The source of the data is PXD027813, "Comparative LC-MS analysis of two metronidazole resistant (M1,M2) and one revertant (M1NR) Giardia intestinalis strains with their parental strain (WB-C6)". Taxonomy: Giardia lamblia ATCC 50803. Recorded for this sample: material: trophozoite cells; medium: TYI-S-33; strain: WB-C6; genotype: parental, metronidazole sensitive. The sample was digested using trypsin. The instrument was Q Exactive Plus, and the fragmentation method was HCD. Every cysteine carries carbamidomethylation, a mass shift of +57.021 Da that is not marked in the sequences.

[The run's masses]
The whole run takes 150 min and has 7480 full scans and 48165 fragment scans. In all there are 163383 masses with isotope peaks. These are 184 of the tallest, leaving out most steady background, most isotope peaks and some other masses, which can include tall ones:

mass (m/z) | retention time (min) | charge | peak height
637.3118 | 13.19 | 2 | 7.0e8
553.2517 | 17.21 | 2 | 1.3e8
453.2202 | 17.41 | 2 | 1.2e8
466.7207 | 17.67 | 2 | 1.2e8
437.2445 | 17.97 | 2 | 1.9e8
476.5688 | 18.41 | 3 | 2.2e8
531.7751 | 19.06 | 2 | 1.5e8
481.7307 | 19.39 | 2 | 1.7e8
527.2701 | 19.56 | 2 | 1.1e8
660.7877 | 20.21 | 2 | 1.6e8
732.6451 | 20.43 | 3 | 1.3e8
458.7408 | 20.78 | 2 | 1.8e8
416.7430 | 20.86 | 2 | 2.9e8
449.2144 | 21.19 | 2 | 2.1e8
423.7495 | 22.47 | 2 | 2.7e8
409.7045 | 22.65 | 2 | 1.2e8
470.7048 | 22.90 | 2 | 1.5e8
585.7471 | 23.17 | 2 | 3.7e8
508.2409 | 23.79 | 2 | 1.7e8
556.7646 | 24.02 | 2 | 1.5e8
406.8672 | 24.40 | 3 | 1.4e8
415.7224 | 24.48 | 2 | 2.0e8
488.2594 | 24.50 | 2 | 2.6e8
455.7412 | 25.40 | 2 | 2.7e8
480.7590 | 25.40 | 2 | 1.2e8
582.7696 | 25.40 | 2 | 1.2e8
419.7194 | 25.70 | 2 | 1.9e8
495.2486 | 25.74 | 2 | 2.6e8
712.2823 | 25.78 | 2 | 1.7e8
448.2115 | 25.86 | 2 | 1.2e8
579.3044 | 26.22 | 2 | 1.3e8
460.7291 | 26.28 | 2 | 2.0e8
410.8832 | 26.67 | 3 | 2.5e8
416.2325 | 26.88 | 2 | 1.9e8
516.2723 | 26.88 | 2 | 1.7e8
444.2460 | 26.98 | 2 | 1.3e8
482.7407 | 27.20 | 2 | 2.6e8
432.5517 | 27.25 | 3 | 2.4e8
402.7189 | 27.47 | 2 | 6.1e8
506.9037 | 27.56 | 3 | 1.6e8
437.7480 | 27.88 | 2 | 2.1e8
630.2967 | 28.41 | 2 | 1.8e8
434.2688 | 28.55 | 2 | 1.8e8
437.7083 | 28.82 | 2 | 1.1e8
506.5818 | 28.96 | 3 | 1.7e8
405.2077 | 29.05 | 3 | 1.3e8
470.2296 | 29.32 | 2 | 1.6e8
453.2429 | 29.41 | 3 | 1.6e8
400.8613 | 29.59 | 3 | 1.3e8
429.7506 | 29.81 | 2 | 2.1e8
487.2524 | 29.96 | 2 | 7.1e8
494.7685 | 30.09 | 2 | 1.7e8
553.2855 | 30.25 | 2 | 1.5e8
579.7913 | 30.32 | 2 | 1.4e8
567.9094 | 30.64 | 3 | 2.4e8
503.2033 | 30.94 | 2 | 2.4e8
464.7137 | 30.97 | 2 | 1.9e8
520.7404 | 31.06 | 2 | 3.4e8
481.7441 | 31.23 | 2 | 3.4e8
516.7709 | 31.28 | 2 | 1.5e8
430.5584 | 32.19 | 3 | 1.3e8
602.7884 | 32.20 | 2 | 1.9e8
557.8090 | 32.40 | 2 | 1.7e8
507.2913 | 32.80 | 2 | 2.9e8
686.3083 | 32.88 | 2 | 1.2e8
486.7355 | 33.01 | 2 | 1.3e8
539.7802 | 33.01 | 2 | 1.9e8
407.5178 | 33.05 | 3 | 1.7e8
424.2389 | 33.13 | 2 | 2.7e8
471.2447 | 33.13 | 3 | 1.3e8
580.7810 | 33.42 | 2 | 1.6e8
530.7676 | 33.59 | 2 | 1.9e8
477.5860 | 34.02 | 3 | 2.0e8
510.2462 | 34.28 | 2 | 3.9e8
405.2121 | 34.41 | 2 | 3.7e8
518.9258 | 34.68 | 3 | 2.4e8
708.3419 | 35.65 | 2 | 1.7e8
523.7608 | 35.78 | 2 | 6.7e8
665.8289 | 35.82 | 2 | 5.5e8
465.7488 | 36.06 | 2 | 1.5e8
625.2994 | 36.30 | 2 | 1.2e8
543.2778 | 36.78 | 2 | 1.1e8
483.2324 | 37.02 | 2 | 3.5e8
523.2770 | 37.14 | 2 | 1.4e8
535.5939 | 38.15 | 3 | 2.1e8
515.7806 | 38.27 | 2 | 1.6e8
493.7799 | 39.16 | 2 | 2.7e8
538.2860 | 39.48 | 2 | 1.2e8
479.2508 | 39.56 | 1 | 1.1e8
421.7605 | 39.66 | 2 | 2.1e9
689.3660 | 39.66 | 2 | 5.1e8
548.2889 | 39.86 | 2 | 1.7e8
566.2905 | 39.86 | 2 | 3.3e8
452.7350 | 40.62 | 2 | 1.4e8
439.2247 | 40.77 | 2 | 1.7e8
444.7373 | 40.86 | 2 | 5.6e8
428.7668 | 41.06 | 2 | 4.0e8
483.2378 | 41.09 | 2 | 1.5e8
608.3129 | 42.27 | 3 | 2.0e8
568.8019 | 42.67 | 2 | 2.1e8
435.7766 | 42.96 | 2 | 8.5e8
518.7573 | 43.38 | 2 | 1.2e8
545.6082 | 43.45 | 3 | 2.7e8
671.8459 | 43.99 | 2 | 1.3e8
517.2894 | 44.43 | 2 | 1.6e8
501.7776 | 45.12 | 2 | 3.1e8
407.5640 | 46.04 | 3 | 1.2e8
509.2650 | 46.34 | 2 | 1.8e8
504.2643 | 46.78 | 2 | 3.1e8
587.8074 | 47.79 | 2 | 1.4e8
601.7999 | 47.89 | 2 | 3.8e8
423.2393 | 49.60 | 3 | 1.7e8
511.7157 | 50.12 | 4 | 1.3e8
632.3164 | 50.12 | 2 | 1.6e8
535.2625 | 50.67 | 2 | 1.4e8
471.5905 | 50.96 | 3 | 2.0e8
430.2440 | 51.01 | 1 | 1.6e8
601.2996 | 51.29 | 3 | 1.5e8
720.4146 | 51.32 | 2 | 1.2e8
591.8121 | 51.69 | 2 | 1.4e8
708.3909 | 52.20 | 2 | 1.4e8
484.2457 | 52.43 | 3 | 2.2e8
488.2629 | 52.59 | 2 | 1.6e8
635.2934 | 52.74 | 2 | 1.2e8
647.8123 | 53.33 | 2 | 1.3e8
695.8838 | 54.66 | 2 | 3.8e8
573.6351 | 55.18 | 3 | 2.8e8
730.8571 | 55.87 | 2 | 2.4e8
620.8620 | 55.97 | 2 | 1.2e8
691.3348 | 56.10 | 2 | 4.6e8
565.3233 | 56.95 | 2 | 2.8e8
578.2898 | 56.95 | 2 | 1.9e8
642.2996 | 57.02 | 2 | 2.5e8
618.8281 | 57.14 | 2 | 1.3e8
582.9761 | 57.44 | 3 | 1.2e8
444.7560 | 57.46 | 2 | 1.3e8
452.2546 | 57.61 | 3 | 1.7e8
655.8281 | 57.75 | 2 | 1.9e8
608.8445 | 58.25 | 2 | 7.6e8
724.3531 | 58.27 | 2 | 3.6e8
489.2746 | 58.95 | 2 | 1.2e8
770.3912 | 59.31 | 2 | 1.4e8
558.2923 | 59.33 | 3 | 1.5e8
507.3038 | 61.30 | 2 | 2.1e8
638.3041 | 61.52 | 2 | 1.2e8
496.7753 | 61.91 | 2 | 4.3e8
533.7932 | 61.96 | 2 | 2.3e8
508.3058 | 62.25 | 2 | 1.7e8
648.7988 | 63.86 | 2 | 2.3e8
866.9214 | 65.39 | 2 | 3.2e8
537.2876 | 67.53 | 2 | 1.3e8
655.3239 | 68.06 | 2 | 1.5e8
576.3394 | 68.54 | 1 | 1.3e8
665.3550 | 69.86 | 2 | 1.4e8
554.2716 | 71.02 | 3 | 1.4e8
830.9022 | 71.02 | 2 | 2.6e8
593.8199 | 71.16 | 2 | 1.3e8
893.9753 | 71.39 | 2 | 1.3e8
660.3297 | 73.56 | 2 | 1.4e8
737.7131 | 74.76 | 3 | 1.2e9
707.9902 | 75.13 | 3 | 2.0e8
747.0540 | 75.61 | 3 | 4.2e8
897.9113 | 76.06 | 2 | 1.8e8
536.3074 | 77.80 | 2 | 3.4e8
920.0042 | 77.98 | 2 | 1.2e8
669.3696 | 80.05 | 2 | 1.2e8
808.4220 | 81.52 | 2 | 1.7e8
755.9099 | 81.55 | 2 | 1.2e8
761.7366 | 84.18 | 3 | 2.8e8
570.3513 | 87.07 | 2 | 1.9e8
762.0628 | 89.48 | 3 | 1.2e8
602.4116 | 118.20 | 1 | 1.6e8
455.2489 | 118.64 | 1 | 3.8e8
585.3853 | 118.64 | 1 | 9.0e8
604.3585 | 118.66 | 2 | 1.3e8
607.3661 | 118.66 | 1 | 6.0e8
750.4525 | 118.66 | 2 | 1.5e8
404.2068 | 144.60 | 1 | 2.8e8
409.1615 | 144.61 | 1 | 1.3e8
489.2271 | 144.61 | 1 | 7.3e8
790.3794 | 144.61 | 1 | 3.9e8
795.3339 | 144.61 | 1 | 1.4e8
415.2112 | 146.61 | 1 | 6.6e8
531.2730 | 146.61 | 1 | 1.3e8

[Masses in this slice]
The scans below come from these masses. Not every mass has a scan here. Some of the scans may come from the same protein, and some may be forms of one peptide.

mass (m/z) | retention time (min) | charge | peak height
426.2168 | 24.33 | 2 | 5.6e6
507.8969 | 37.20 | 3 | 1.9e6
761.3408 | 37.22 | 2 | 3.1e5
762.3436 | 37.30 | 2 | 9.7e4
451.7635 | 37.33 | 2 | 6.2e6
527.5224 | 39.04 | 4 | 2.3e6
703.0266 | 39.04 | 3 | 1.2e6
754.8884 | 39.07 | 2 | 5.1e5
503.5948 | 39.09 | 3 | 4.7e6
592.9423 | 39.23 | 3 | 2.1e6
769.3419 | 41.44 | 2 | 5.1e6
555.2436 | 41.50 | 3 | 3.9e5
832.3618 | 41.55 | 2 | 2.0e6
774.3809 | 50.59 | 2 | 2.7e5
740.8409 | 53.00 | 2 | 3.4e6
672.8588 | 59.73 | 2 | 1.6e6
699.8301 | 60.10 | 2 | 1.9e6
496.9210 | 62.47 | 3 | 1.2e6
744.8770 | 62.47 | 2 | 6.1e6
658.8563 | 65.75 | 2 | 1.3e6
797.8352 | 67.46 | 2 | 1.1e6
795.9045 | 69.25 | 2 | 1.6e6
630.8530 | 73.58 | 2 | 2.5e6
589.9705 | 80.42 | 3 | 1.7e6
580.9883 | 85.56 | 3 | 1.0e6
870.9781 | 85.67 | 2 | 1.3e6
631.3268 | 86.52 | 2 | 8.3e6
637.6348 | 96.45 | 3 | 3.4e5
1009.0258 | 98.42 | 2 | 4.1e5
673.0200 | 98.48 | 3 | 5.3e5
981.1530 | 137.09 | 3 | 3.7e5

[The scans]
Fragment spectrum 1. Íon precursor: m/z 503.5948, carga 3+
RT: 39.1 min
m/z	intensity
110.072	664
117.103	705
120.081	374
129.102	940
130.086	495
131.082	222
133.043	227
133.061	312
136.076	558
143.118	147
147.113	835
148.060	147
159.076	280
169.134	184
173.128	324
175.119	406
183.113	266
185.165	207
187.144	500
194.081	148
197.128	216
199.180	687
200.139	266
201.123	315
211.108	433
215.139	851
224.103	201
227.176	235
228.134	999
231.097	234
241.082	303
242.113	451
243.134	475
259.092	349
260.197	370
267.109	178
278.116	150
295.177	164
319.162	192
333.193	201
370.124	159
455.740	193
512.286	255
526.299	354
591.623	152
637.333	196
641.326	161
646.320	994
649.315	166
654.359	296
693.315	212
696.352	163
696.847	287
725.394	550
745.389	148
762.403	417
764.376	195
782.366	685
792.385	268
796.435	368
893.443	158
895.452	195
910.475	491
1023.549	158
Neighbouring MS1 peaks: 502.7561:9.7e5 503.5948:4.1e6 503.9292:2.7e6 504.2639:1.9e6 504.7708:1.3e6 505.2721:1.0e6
Possible sequences:
#1 VQEELNAAQHELK: almost certain
Assigned peaks: 147.11 y1 +K, 260.20 y2 +L, 526.30 y4 +HE, 654.36 y5 +Q, 725.39 y6 +A, 796.44 y7 +A, 910.48 y8 +N, 455.74 y8(2+), 512.29 y9(2+) +L, 641.33 y11(2+) +EE, 228.13 b2 +VQ, 129.10 y1-H2O, 130.09 y1-NH3, 637.33 y5-NH3, 893.44 y8-NH3, 696.35 y12-H2O(2+), 696.85 y12-NH3(2+), 211.11 b2-NH3, 200.14 a2, 110.07 imm(H)

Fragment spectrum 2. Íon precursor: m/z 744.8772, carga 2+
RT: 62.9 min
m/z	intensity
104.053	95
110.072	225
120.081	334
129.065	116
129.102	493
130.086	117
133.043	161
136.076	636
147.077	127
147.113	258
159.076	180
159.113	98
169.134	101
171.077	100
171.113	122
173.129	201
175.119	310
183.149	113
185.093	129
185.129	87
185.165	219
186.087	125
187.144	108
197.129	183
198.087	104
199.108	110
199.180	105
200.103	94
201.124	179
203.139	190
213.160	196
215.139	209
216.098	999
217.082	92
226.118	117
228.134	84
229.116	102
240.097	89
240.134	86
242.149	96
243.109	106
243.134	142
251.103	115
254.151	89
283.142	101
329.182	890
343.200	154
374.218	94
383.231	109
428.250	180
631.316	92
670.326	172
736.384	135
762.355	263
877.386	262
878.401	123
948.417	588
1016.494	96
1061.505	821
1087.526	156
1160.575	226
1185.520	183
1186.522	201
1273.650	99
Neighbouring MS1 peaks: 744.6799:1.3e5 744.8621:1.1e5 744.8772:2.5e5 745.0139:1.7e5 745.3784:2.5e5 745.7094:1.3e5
Possible sequences:
#1 TNLVIADMQEQAR: almost certain
Assigned peaks: 175.12 y1 +R, 374.22 y3 +QA, 631.32 y5 +QE, 762.36 y6 +M, 877.39 y7 +D, 948.42 y8 +A, 1061.51 y9 +I, 1160.58 y10 +V, 1273.65 y11 +L, 216.10 b2 +TN, 329.18 b3 +L, 428.25 b4 +V, 198.09 b2-H2O, 104.05 imm(M)

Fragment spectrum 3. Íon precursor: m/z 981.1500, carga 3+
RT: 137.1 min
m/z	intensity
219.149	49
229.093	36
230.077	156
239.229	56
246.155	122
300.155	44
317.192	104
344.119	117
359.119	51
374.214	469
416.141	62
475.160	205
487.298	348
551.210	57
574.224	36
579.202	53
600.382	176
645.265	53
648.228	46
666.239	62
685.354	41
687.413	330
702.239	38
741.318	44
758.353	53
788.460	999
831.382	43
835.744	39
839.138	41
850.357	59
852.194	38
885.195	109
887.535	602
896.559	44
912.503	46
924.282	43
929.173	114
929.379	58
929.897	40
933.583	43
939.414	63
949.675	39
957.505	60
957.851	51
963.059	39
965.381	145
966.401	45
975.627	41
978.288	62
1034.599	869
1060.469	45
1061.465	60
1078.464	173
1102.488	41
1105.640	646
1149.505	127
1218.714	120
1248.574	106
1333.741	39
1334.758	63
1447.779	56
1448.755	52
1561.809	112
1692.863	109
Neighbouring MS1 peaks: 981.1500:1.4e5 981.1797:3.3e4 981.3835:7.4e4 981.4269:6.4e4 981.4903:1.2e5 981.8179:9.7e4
Possible sequences:
#1 NDEGYSALDIAVMNNDLAFVTSLIGAAR isolated at M+1: almost certain
Assigned peaks: 246.16 y2 +AR, 317.19 y3 +A, 374.21 y4 +G, 487.30 y5 +I, 600.38 y6 +L, 687.41 y7 +S, 788.46 y8 +T, 887.54 y9 +V, 1034.60 y10 +F, 1105.64 y11 +A, 1218.71 y12 +L, 1333.74 y13 +D, 1447.78 y14 +N, 1692.86 y16 +MN, 230.08 b2 +ND, 359.12 b3 +E, 416.14 b4 +G, 579.20 b5 +Y, 666.24 b6 +S, 850.36 b8 +AL, 965.38 b9 +D, 1078.46 b10 +I, 1149.51 b11 +A, 1248.57 b12 +V, 648.23 b6-H2O, 551.21 a5, 229.09 internal NN, 300.16 internal ALD, 344.12 internal NND, 475.16 internal MNND

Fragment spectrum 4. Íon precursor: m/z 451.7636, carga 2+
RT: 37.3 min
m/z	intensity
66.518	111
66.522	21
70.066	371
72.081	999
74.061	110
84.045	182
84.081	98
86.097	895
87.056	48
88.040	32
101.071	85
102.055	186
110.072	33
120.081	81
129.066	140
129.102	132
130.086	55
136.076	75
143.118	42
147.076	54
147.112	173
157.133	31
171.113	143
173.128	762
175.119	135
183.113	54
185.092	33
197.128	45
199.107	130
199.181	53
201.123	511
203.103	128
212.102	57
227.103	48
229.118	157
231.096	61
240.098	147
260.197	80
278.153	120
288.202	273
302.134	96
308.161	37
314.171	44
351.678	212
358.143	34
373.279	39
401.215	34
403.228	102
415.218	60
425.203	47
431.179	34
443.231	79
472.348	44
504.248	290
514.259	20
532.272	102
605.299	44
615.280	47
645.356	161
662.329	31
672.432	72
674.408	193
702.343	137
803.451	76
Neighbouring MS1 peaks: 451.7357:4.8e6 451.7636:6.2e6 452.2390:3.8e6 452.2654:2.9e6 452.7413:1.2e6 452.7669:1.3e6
Possible sequences:
#1 VESDVILK: highly likely
#2 TEAELIVK: less likely
More than one sequence is compatible with the scan.
Assigned peaks for the leading candidate: 147.11 y1 +K, 260.20 y2 +L, 373.28 y3 +I, 472.35 y4 +V, 674.41 y6 +SD, 803.45 y7 +E, 229.12 b2 +VE, 431.18 b4 +SD, 129.10 y1-H2O, 130.09 y1-NH3, 201.12 a2, 302.13 internal SDV, 415.22 internal SDVI, 72.08 imm(V), 84.05 imm(E-H2O), 84.08 imm(K-NH3), 86.10 imm(L/I), 88.04 imm(D), 102.06 imm(E)

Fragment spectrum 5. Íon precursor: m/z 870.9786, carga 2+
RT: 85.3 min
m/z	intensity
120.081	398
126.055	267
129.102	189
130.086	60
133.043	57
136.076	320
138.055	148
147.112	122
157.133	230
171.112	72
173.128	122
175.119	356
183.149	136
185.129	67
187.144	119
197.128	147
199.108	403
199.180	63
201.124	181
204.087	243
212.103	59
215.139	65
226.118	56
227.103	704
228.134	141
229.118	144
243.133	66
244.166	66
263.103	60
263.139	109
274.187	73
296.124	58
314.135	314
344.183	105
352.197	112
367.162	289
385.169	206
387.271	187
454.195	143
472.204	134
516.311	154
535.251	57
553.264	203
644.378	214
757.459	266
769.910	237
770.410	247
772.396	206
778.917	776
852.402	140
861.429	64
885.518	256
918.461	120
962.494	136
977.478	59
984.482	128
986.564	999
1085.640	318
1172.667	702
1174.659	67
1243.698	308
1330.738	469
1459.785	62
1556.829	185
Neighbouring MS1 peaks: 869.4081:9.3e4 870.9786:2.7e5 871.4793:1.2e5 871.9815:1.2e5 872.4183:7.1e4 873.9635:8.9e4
Possible sequences:
#1 ALPESASVTQLQELVR: almost certain
Assigned peaks: 175.12 y1 +R, 274.19 y2 +V, 387.27 y3 +L, 516.31 y4 +E, 644.38 y5 +Q, 757.46 y6 +L, 885.52 y7 +Q, 986.56 y8 +T, 1085.64 y9 +V, 1172.67 y10 +S, 1243.70 y11 +A, 1330.74 y12 +S, 1459.79 y13 +E, 1556.83 y14 +P, 778.92 y14(2+), 185.13 b2 +AL, 769.91 y14-H2O(2+), 770.41 y14-NH3(2+), 157.13 a2, 173.13 internal VT-CO, 199.11 internal PE-CO, 201.12 internal VT, 215.14 internal EL-CO, 227.10 internal PE, 243.13 internal EL, 296.12 internal PES-H2O, 314.14 internal PES, 385.17 internal PESA, 472.20 internal PESAS

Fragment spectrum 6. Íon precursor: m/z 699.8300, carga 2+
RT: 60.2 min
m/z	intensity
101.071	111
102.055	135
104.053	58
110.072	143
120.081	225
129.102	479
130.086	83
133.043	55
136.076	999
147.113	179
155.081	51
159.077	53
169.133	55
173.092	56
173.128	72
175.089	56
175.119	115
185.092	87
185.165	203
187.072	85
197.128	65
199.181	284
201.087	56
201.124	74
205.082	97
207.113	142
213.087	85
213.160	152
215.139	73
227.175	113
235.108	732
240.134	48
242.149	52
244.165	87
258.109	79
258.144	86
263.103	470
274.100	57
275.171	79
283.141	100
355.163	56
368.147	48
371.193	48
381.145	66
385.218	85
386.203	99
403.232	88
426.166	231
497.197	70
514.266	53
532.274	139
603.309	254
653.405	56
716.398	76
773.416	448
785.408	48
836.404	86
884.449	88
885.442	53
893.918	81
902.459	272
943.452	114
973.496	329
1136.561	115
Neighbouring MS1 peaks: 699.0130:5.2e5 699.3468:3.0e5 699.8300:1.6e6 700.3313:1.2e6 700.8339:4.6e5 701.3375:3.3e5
Possible sequences:
#1 DFYAEGLAEQQK: almost certain
Assigned peaks: 147.11 y1 +K, 275.17 y2 +Q, 403.23 y3 +Q, 532.27 y4 +E, 603.31 y5 +A, 716.40 y6 +L, 773.42 y7 +G, 902.46 y8 +E, 973.50 y9 +A, 1136.56 y10 +Y, 263.10 b2 +DF, 426.17 b3 +Y, 497.20 b4 +A, 129.10 y1-H2O, 130.09 y1-NH3, 258.14 y2-NH3, 385.22 y3-H2O, 386.20 y3-NH3, 514.27 y4-H2O, 884.45 y8-H2O, 885.44 y8-NH3, 235.11 a2, 159.08 internal EG-CO, 173.09 internal AE-CO, 187.07 internal EG, 201.09 internal AE, 242.15 internal GLA, 258.11 internal EQ, 371.19 internal AEGL, 101.07 imm(Q), 102.06 imm(E), 120.08 imm(F), 136.08 imm(Y)

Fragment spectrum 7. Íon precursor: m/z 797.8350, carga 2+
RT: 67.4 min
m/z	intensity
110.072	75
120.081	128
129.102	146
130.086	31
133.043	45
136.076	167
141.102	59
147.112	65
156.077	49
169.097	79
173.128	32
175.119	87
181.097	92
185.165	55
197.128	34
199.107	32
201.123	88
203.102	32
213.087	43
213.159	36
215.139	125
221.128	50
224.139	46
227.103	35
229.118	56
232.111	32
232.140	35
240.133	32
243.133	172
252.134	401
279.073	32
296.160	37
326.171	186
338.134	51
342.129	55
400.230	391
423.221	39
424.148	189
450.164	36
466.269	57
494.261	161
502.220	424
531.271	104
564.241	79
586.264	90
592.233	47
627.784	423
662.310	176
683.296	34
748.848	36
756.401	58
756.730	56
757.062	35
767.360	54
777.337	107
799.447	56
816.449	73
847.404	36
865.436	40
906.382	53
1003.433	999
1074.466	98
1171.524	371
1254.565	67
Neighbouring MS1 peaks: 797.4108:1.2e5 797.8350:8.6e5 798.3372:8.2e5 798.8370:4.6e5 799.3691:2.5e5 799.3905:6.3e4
Possible sequences:
#1 IET[Phospho]PAPEDMMPAGR: almost certain
Assigned peaks: 175.12 y1 +R, 232.14 y2 +G, 400.23 y4 +PA, 531.27 y5 +M, 662.31 y6 +M, 777.34 y7 +D, 906.38 y8 +E, 1003.43 y9 +P, 502.22 y9(2+), 1074.47 y10 +A, 1171.52 y11 +P, 586.26 y11(2+), 243.13 b2 +IE, 424.15 b3 +T[Phospho], 592.23 b5 +PA, 1254.57 y12-H3PO4, 627.78 y12-H3PO4(2+), 326.17 b3-H3PO4, 423.22 b4-H3PO4, 494.26 b5-H3PO4, 215.14 a2, 564.24 a5, 748.85 p-H3PO4(2+), 141.10 internal PA-CO, 169.10 internal PA, 199.11 internal PE-CO, 227.10 internal PE, 279.07 internal T[Phospho]P, 342.13 internal PED

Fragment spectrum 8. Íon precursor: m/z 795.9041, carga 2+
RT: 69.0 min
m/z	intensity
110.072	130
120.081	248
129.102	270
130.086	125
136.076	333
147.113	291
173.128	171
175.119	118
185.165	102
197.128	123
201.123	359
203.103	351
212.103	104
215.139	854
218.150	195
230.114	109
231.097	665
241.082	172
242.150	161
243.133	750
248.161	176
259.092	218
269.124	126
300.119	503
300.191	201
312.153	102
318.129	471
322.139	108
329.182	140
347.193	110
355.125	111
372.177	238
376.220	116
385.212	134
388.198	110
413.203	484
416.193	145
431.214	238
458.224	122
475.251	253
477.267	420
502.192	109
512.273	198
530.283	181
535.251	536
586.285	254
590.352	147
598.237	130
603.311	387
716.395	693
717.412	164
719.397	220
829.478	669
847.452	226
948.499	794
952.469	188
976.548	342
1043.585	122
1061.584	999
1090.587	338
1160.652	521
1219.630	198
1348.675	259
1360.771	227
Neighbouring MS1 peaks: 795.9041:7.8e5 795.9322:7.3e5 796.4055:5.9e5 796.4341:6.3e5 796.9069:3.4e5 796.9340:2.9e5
Possible sequences:
#1 LEEENFLLQQEAK: almost certain
Assigned peaks: 147.11 y1 +K, 218.15 y2 +A, 347.19 y3 +E, 475.25 y4 +Q, 603.31 y5 +Q, 716.40 y6 +L, 829.48 y7 +L, 976.55 y8 +F, 1090.59 y9 +N, 1219.63 y10 +E, 1348.68 y11 +E, 243.13 b2 +LE, 372.18 b3 +E, 129.10 y1-H2O, 130.09 y1-NH3, 201.12 y2-NH3, 329.18 y3-H2O, 458.22 y4-NH3, 586.29 y5-NH3, 598.24 b5-NH3, 215.14 a2, 120.08 imm(F)

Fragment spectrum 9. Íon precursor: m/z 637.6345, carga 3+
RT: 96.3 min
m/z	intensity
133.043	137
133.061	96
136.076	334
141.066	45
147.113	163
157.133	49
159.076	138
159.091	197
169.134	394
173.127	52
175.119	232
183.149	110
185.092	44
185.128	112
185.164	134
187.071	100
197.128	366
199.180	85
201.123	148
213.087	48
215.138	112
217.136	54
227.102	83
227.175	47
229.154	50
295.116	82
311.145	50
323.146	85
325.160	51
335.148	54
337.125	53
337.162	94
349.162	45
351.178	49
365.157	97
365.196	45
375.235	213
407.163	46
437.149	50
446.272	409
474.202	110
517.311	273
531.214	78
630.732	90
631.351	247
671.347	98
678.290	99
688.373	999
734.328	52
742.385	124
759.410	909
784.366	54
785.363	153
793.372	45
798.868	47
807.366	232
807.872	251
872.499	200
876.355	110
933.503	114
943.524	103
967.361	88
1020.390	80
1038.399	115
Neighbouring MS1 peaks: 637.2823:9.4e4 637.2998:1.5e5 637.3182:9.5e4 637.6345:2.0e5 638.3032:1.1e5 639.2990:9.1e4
Possible sequences:
#1 ASADWFECALAGNAASIR isolated at M+1: almost certain
Assigned peaks: 175.12 y1 +R, 375.24 y3 +SI, 446.27 y4 +A, 517.31 y5 +A, 631.35 y6 +N, 688.37 y7 +G, 759.41 y8 +A, 872.50 y9 +L, 943.52 y10 +A, 159.08 b2 +AS, 531.21 b5 +ADW, 678.29 b6 +F, 967.36 b8 +EC, 1038.40 b9 +A, 671.35 y7-NH3, 742.39 y8-NH3, 141.07 b2-H2O, 1020.39 b9-H2O, 157.13 internal AL-CO, 173.13 internal SI-CO, 185.13 internal AL, 187.07 internal AD, 201.12 internal SI, 437.15 internal FEC, 474.20 internal ECAL, 133.04 imm(C(cam)), 159.09 imm(W)

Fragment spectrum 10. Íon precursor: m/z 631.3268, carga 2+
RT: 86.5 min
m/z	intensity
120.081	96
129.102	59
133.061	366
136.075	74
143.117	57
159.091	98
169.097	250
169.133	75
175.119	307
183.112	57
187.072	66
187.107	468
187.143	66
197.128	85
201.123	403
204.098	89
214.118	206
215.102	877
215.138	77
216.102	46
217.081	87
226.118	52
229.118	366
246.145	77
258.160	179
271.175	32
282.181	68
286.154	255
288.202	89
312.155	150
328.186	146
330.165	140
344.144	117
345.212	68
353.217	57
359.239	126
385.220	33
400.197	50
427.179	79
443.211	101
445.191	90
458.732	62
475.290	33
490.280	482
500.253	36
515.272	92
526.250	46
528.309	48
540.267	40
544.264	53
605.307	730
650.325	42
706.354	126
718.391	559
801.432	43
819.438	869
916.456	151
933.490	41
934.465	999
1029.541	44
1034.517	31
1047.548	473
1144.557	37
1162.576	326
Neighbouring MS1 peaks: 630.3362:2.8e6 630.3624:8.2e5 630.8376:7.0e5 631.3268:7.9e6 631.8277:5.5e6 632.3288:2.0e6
Possible sequences:
#1 VDLDTLDMALR: almost certain
Assigned peaks: 175.12 y1 +R, 288.20 y2 +L, 359.24 y3 +A, 490.28 y4 +M, 605.31 y5 +D, 718.39 y6 +L, 819.44 y7 +T, 934.47 y8 +D, 1047.55 y9 +L, 1162.58 y10 +D, 215.10 b2 +VD, 328.19 b3 +L, 443.21 b4 +D, 544.26 b5 +T, 271.18 y2-NH3, 801.43 y7-H2O, 916.46 y8-H2O, 458.73 y8-H2O(2+), 1029.54 y9-H2O, 515.27 y9-H2O(2+), 1144.56 y10-H2O, 526.25 b5-H2O, 187.11 a2, 187.14 internal TL-CO, 197.13 internal TL-H2O, 201.12 internal DL-CO, 215.14 internal TL, 217.08 internal DT, 229.12 internal DL, 312.16 internal LDT-H2O, 330.17 internal LDT, 344.14 internal DLD, 445.19 internal DLDT

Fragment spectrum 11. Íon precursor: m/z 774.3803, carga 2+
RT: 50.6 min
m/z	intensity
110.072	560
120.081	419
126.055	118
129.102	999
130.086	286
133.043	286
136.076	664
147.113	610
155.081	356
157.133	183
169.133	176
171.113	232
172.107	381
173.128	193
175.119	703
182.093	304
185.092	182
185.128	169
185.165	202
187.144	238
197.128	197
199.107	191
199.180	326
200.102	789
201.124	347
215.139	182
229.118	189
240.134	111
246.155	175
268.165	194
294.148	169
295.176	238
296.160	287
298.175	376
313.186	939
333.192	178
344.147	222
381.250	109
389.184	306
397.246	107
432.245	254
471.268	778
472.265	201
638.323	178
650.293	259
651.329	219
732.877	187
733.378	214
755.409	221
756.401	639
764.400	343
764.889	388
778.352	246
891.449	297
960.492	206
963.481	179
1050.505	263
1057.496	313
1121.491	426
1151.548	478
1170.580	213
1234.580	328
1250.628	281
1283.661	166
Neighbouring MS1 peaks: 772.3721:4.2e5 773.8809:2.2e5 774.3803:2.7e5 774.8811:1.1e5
Possible sequences:
#1 QAIIDDLQNQNM[Oxidation]K isolated at M+1: almost certain
Assigned peaks: 147.11 y1 +K, 294.15 y2 +M[Oxidation], 650.29 y5 +NQN, 778.35 y6 +Q, 891.45 y7 +L, 1121.49 y9 +DD, 1234.58 y10 +I, 200.10 b2 +QA, 313.19 b3 +I, 129.10 y1-H2O, 130.09 y1-NH3, 1057.50 y9-CH4SO, 1170.58 y10-CH4SO, 1283.66 y11-CH4SO, 182.09 b2-H2O, 295.18 b3-H2O, 296.16 b3-NH3, 638.32 b6-H2O, 172.11 a2, 764.89 p-H2O(2+), 344.15 internal IDD

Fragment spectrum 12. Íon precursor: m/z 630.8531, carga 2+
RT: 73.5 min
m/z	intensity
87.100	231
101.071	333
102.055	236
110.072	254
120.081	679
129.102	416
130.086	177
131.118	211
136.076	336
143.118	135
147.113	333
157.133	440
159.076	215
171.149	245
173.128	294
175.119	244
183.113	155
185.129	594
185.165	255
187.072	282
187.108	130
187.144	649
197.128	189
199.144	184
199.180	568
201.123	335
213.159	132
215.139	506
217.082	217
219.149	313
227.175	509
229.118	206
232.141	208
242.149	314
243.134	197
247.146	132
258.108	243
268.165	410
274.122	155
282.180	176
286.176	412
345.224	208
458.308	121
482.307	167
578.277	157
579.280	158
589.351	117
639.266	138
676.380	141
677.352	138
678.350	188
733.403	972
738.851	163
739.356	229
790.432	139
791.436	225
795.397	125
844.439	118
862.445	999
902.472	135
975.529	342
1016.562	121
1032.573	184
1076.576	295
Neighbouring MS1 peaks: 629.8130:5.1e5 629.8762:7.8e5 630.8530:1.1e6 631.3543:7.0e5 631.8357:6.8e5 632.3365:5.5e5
Possible sequences:
#1 LATLEGSMILGR: almost certain
Assigned peaks: 175.12 y1 +R, 232.14 y2 +G, 345.22 y3 +L, 458.31 y4 +I, 589.35 y5 +M, 676.38 y6 +S, 733.40 y7 +G, 862.45 y8 +E, 975.53 y9 +L, 1076.58 y10 +T, 185.13 b2 +LA, 286.18 b3 +T, 844.44 y8-H2O, 268.17 b3-H2O, 157.13 a2, 102.06 imm(E)

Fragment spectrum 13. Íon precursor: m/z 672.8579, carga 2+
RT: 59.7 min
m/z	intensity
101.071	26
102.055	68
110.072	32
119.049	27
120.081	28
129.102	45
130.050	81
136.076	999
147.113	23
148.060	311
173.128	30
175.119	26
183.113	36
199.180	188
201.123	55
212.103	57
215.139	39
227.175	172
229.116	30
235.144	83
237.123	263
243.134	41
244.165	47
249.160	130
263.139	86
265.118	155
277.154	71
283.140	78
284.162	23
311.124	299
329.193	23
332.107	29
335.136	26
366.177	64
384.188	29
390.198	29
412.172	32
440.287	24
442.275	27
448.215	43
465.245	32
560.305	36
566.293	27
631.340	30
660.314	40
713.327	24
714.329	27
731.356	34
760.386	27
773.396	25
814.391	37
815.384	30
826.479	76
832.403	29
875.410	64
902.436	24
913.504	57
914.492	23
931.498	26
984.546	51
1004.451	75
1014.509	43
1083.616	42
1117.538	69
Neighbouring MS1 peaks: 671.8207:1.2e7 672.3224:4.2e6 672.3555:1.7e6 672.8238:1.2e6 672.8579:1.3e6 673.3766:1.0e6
Possible sequences:
#1 LLIEDEAGIQDK isolated at M+1: highly likely
Assigned peaks: 147.11 y1 +K, 390.20 y3 +QD, 560.31 y5 +GI, 631.34 y6 +A, 760.39 y7 +E, 875.41 y8 +D, 1004.45 y9 +E, 1117.54 y10 +I, 227.18 b2 +LL, 129.10 y1-H2O, 199.18 a2, 101.07 imm(Q), 102.06 imm(E)

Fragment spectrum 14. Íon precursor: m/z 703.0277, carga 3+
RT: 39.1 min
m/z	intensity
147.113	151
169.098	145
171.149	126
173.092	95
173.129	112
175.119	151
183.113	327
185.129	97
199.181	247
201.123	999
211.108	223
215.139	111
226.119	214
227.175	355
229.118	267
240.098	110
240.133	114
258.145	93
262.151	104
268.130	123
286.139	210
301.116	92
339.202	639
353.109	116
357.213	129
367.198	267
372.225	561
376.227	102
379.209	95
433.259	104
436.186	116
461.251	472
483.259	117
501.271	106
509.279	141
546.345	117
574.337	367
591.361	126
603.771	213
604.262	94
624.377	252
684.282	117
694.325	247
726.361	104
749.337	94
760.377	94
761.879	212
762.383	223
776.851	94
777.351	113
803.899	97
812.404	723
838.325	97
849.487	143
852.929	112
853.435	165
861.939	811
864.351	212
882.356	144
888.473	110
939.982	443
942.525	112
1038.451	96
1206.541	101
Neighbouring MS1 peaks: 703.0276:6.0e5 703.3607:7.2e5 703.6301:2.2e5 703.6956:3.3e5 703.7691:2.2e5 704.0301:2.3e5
Possible sequences:
#1 EVGVVTAEDHQAELKEPQK: almost certain
Assigned peaks: 147.11 y1 +K, 372.23 y3 +PQ, 501.27 y4 +E, 942.53 y8, 726.36 y12(2+), 761.88 y13(2+) +A, 812.40 y14(2+) +T, 861.94 y15(2+) +V, 939.98 y17(2+) +GV, 229.12 b2 +EV, 286.14 b3 +G, 483.26 y4-H2O, 852.93 y15-H2O(2+), 211.11 b2-H2O, 268.13 b3-H2O, 367.20 b4-H2O, 201.12 a2, 258.15 a3, 173.09 internal TA, 226.12 internal PQ, 357.21 internal GVVT, 762.38 y13(2+) 13C, 853.44 y15-H2O(2+) 13C

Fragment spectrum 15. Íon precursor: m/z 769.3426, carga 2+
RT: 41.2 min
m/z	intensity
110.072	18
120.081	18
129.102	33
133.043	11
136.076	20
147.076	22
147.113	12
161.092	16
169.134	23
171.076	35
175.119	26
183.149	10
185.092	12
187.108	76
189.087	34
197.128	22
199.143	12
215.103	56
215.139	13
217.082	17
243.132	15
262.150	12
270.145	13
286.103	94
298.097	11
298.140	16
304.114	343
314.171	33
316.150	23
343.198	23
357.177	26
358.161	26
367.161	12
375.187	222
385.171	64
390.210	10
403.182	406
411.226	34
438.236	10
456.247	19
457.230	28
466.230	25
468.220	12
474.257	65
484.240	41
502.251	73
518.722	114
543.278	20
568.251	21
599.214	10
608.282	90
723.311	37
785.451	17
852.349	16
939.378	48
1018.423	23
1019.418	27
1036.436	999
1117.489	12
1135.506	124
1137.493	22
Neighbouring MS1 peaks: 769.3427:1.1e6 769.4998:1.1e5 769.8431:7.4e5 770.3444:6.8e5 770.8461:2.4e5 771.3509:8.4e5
Possible sequences:
#1 STDVVPSEDSMQSR: almost certain
Assigned peaks: 175.12 y1 +R, 262.15 y2 +S, 390.21 y3 +Q, 608.28 y5 +SM, 723.31 y6 +D, 852.35 y7 +E, 939.38 y8 +S, 1036.44 y9 +P, 518.72 y9(2+), 1135.51 y10 +V, 568.25 y10(2+), 189.09 b2 +ST, 304.11 b3 +D, 403.18 b4 +V, 502.25 b5 +V, 1018.42 y9-H2O, 1019.42 y9-NH3, 1117.49 y10-H2O, 171.08 b2-H2O, 286.10 b3-H2O, 385.17 b4-H2O, 484.24 b5-H2O, 161.09 a2, 375.19 a4, 474.26 a5, 169.13 internal VP-CO, 185.09 internal PS, 187.11 internal DV-CO, 197.13 internal VP, 199.14 internal VV, 215.10 internal DV, 217.08 internal TD, 298.14 internal TDV-H2O, 314.17 internal DVV, 316.15 internal TDV, 411.23 internal DVVP

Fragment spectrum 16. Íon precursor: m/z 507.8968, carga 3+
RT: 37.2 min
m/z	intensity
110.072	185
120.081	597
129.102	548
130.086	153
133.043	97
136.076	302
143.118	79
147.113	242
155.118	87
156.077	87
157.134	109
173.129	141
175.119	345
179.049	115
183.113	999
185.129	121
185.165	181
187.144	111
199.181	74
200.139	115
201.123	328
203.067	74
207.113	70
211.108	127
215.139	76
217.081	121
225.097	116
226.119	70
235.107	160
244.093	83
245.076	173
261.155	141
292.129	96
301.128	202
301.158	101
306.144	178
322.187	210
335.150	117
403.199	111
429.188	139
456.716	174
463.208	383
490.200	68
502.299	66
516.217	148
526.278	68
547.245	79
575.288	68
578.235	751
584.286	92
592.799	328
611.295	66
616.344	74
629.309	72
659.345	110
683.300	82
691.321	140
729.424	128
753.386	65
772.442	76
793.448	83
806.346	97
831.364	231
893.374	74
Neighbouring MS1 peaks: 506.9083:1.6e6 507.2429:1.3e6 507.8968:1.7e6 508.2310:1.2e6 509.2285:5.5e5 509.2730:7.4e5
Possible sequences:
#1 YHQSLSDIDQCR: almost certain
Assigned peaks: 175.12 y1 +R, 335.15 y2 +C, 463.21 y3 +Q, 578.24 y4 +D, 691.32 y5 +I, 806.35 y6 +D, 893.37 y7 +S, 547.25 y9(2+) +SL, 301.13 b2 +YH, 429.19 b3 +Q, 516.22 b4 +S, 629.31 b5 +L, 831.36 b7 +SD, 611.30 b5-H2O, 110.07 imm(H), 133.04 imm(C(cam)), 136.08 imm(Y)

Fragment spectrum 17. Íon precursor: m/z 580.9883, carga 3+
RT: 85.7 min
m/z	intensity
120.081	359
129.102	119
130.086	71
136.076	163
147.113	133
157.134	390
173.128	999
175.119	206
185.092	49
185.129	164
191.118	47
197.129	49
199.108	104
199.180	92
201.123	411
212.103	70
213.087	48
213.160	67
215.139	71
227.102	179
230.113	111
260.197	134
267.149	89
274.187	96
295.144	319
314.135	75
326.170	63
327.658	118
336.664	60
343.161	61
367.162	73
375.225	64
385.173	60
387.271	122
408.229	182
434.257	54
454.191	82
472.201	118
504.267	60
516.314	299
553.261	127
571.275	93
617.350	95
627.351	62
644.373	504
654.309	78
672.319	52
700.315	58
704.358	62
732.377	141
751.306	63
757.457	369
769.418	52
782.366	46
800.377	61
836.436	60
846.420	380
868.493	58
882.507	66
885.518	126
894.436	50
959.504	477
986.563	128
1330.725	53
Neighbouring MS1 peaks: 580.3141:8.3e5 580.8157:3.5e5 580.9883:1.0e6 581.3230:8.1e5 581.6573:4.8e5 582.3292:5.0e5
The same neutral mass as scan 5, at another charge and at about the same time. Recurring here: scan 5's y2, y3, y4, y5, y6, y7, y8 and y12.
Possible sequences:
#1 ALPESASVTQLQELVR: almost certain
Assigned peaks: 175.12 y1 +R, 274.19 y2 +V, 387.27 y3 +L, 516.31 y4 +E, 644.37 y5 +Q, 757.46 y6 +L, 885.52 y7 +Q, 986.56 y8 +T, 1330.73 y12, 185.13 b2 +AL, 627.35 y5-NH3, 868.49 y7-NH3, 434.26 y7-H2O(2+), 157.13 a2, 314.14 internal PES, 385.17 internal PESA, 472.20 internal PESAS, 571.28 internal PESASV
Further peaks fit a co-eluting peptide: SIINDLEDLK, charge 2, m/z 580.31; its peaks: 147.11 y1, 201.12 b2, 260.20 y2, 375.23 y3, 504.27 y4, 617.35 y5, 732.38 y6, 846.42 y7, 959.50 y8

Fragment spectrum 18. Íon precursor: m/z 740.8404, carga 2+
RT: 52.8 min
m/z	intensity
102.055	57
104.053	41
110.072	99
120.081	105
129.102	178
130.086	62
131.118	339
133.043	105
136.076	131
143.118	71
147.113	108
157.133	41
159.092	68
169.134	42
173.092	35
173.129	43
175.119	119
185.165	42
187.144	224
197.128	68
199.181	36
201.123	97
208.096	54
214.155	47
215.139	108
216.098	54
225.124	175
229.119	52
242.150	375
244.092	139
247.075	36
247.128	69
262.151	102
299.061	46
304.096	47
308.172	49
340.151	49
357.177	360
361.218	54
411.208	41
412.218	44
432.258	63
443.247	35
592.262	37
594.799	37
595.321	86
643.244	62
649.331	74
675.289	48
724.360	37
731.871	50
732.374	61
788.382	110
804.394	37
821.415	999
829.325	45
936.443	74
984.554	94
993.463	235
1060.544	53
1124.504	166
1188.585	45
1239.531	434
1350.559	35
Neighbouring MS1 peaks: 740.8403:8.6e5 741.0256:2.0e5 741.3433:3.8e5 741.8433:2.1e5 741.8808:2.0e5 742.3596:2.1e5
Possible sequences:
#1 LQDMGDPEYAVSR: almost certain
Assigned peaks: 175.12 y1 +R, 262.15 y2 +S, 361.22 y3 +V, 432.26 y4 +A, 595.32 y5 +Y, 724.36 y6 +E, 821.42 y7 +P, 411.21 y7(2+), 936.44 y8 +D, 993.46 y9 +G, 1124.50 y10 +M, 1239.53 y11 +D, 242.15 b2 +LQ, 357.18 b3 +D, 804.39 y7-NH3, 1350.56 y12-NH3, 675.29 y12-H2O(2+), 225.12 b2-NH3, 340.15 b3-NH3, 643.24 b6-NH3, 214.16 a2, 216.10 internal QD-CO, 244.09 internal QD, 247.08 internal DM, 304.10 internal DMG, 102.06 imm(E), 104.05 imm(M), 136.08 imm(Y)

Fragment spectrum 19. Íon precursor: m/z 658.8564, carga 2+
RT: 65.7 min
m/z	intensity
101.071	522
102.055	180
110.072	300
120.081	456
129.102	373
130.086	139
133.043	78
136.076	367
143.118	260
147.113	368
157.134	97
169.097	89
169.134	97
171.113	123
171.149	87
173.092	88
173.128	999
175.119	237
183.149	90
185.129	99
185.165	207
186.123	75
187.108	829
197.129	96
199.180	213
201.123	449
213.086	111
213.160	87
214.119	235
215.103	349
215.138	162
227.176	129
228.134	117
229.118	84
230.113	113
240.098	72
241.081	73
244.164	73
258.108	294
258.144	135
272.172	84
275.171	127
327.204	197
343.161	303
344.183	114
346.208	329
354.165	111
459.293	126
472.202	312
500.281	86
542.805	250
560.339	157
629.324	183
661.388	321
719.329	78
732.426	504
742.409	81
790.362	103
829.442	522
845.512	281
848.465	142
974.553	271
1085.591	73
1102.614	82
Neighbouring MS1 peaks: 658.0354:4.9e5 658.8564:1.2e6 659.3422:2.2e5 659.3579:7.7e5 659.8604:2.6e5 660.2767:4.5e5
Possible sequences:
#1 DVQELATTIAQK: almost certain
Assigned peaks: 147.11 y1 +K, 275.17 y2 +Q, 346.21 y3 +A, 459.29 y4 +I, 560.34 y5 +T, 661.39 y6 +T, 732.43 y7 +A, 845.51 y8 +L, 974.55 y9 +E, 1102.61 y10 +Q, 215.10 b2 +DV, 343.16 b3 +Q, 472.20 b4 +E, 129.10 y1-H2O, 130.09 y1-NH3, 258.14 y2-NH3, 1085.59 y10-NH3, 542.81 y10-H2O(2+), 187.11 a2, 101.07 imm(Q), 102.06 imm(E)

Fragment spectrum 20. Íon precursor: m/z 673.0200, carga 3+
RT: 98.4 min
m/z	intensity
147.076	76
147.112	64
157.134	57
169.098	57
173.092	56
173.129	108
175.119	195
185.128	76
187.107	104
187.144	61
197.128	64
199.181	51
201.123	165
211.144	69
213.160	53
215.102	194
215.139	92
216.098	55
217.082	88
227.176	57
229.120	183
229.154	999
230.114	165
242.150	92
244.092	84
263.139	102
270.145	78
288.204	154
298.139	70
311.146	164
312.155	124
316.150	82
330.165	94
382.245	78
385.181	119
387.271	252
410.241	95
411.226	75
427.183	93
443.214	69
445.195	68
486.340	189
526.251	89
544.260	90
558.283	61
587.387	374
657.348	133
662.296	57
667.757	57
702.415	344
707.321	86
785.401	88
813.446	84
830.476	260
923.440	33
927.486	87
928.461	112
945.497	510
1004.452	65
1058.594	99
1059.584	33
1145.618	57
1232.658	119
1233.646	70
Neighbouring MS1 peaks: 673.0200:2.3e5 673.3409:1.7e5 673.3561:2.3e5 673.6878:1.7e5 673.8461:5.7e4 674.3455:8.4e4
Possible sequences:
#1 VDLDTLQSSIDQDTVVLR: almost certain
Assigned peaks: 175.12 y1 +R, 288.20 y2 +L, 387.27 y3 +V, 486.34 y4 +V, 587.39 y5 +T, 702.42 y6 +D, 830.48 y7 +Q, 945.50 y8 +D, 1058.59 y9 +I, 1145.62 y10 +S, 1232.66 y11 +S, 215.10 b2 +VD, 443.21 b4 +LD, 544.26 b5 +T, 657.35 b6 +L, 785.40 b7 +Q, 813.45 y7-NH3, 927.49 y8-H2O, 928.46 y8-NH3, 526.25 b5-H2O, 187.11 a2, 173.13 internal SI-CO, 187.14 internal TL-CO, 197.13 internal TL-H2O, 201.12 internal SI, 213.16 internal VL, 215.14 internal TL, 216.10 internal QS, 217.08 internal DT, 229.12 internal DL, 242.15 internal LQ, 244.09 internal DQ, 298.14 internal SID-H2O, 312.16 internal LDT-H2O, 316.15 internal SID, 330.17 internal LDT, 445.20 internal DLDT

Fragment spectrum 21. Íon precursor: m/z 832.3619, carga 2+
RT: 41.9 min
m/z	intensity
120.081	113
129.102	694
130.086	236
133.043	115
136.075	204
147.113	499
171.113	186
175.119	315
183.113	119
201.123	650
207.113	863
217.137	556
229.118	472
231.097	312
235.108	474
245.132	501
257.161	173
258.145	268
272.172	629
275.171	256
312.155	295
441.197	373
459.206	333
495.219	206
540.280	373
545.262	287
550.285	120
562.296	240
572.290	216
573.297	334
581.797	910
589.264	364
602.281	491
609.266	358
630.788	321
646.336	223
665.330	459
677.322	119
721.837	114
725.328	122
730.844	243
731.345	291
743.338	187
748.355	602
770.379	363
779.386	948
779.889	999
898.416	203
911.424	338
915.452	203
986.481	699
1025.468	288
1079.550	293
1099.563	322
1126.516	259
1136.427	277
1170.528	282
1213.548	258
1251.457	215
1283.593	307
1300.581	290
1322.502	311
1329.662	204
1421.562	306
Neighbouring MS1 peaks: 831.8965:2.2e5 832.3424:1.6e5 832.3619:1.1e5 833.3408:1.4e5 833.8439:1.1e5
Possible sequences:
#1 SFESSTNYADQTASR: almost certain
Assigned peaks: 175.12 y1 +R, 562.30 y5, 677.32 y6 +D, 748.36 y7 +A, 911.42 y8 +Y, 1025.47 y9 +N, 1126.52 y10 +T, 1213.55 y11 +S, 1300.58 y12 +S, 235.11 b2 +SF, 207.11 a2, 120.08 imm(F), 136.08 imm(Y)

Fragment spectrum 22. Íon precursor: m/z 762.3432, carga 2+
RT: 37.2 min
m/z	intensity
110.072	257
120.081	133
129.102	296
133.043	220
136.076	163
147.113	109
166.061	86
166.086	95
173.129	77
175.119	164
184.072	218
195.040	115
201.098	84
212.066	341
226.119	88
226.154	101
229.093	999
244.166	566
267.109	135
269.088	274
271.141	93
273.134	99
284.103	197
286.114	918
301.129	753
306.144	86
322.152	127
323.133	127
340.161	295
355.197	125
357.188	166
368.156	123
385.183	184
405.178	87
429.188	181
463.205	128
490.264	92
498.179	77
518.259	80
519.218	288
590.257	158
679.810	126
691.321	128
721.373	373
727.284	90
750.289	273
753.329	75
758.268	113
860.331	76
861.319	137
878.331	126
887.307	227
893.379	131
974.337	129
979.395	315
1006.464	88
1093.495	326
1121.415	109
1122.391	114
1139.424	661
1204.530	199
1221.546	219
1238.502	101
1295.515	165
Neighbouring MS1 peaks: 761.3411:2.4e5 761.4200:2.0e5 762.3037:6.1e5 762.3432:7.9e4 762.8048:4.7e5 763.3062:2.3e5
Possible sequences:
#1 YHQSLSDIDQCR isolated at M+2: almost certain
Assigned peaks: 175.12 y1 +R, 463.21 y3 +QC, 691.32 y5 +ID, 893.38 y7 +SD, 1006.46 y8 +L, 1093.50 y9 +S, 1221.55 y10 +Q, 679.81 y11(2+) +H, 301.13 b2 +YH, 429.19 b3 +Q, 1204.53 y10-NH3, 273.13 a2, 110.07 imm(H), 133.04 imm(C(cam)), 136.08 imm(Y)

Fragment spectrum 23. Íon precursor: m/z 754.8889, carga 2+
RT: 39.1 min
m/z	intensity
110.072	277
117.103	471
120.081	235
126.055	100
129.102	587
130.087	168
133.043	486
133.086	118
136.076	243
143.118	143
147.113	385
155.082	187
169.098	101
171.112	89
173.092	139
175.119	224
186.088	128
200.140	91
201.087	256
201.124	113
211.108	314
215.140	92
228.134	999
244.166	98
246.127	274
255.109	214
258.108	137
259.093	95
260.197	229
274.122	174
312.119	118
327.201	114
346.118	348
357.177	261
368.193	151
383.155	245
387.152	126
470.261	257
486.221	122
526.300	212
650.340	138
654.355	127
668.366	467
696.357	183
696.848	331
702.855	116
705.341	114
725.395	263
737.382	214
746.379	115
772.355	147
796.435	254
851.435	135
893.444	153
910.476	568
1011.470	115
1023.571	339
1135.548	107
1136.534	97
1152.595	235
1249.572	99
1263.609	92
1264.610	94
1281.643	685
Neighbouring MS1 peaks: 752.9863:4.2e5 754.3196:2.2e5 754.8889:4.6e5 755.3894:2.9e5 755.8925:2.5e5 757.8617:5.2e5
Same neutral mass as scan 1, in a different charge state and at about the same time. Recurring here: scan 1's b2, y1, y2, y4, y5, y6, y7 and y8.
Possible sequences:
#1 VQEELNAAQHELK: almost certain
Assigned peaks: 147.11 y1 +K, 260.20 y2 +L, 526.30 y4 +HE, 654.36 y5 +Q, 725.40 y6 +A, 796.44 y7 +A, 910.48 y8 +N, 1152.60 y10 +EL, 1281.64 y11 +E, 228.13 b2 +VQ, 357.18 b3 +E, 486.22 b4 +E, 1249.57 b11, 129.10 y1-H2O, 130.09 y1-NH3, 893.44 y8-NH3, 1264.61 y11-NH3, 696.36 y12-H2O(2+), 696.85 y12-NH3(2+), 211.11 b2-NH3, 200.14 a2, 746.38 p-NH3(2+), 186.09 internal NA, 258.11 internal QE, 259.09 internal EE, 387.15 internal QEE, 110.07 imm(H)

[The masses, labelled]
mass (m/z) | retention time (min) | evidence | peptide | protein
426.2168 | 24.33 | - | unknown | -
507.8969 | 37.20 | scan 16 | YHQSLSDIDQCR | Uncharacterized protein (A8B6T9)
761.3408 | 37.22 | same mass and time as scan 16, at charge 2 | YHQSLSDIDQCR | Uncharacterized protein (A8B6T9)
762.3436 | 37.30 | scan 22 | YHQSLSDIDQCR isolated at M+2 | Uncharacterized protein (A8B6T9)
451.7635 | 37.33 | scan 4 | VESDVILK | -
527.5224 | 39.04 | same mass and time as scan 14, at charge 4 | EVGVVTAEDHQAELKEPQK | non-specific serine/threonine protein kinase (A8B5W4)
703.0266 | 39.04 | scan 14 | EVGVVTAEDHQAELKEPQK | non-specific serine/threonine protein kinase (A8B5W4)
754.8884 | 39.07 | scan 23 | VQEELNAAQHELK | non-specific serine/threonine protein kinase (A8B5W4)
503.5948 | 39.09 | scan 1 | VQEELNAAQHELK | non-specific serine/threonine protein kinase (A8B5W4)
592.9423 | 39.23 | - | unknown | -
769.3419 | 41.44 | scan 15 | STDVVPSEDSMQSR | Coiled-coil protein (A8BNH0)
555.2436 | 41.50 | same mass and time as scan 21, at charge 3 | SFESSTNYADQTASR | Coiled-coil protein (A8BNH0)
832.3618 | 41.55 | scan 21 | SFESSTNYADQTASR | Coiled-coil protein (A8BNH0)
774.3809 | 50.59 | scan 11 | QAIIDDLQNQNM[Oxidation]K isolated at M+1 | Coiled-coil protein (A8BNH0)
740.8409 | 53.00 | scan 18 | LQDMGDPEYAVSR | Coiled-coil protein (A8BNH0)
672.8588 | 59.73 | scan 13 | LLIEDEAGIQDK isolated at M+1 | non-specific serine/threonine protein kinase (A8B5W4)
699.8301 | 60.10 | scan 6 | DFYAEGLAEQQK | Uncharacterized protein (A8B6T9)
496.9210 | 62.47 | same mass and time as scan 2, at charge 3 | TNLVIADMQEQAR | Coiled-coil protein (A8BNH0)
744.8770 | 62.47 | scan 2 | TNLVIADMQEQAR | Coiled-coil protein (A8BNH0)
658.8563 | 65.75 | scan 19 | DVQELATTIAQK | non-specific serine/threonine protein kinase (A8B5W4)
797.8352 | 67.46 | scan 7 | IET[Phospho]PAPEDMMPAGR | Coiled-coil protein (A8BNH0)
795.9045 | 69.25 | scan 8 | LEEENFLLQQEAK | Uncharacterized protein (A8B6T9)
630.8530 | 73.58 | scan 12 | LATLEGSMILGR | Coiled-coil protein (A8BNH0)
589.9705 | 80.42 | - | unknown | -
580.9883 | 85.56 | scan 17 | ALPESASVTQLQELVR | Coiled-coil protein (A8BNH0)
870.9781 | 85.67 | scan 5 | ALPESASVTQLQELVR | Coiled-coil protein (A8BNH0)
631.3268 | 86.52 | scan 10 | VDLDTLDMALR | Coiled-coil protein (A8BNH0)
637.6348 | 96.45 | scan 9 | ASADWFECALAGNAASIR isolated at M+1 | Coiled-coil protein (A8BNH0)
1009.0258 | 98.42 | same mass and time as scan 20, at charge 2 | VDLDTLQSSIDQDTVVLR | Uncharacterized protein (A8B6T9)
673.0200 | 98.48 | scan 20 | VDLDTLQSSIDQDTVVLR | Uncharacterized protein (A8B6T9)
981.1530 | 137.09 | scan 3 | NDEGYSALDIAVMNNDLAFVTSLIGAAR isolated at M+1 | Coiled-coil protein (A8BNH0)

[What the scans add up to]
- Scans 1, 13, 14, 19 and 23: 4 peptides of non-specific serine/threonine protein kinase (GL50803_008152, A8B5W4). These scans cover residues 279-309, 343-355 and 451-462 of its 581 residues.
- Scans 2, 3, 5, 7, 9, 10, 11, 12, 15, 17, 18 and 21: 11 peptides of Coiled-coil protein (GL50803_009515, A8BNH0). These scans cover residues 5-22, 86-97, 127-165, 222-235, 297-311, 319-331, 393-406, 533-548, 551-563 and 599-611 of its 1374 residues.
- Scans 6, 8, 16, 20 and 22: 4 peptides of Uncharacterized protein (GL50803_0022806, A8B6T9). These scans cover residues 12-36 and 66-95 of its 334 residues.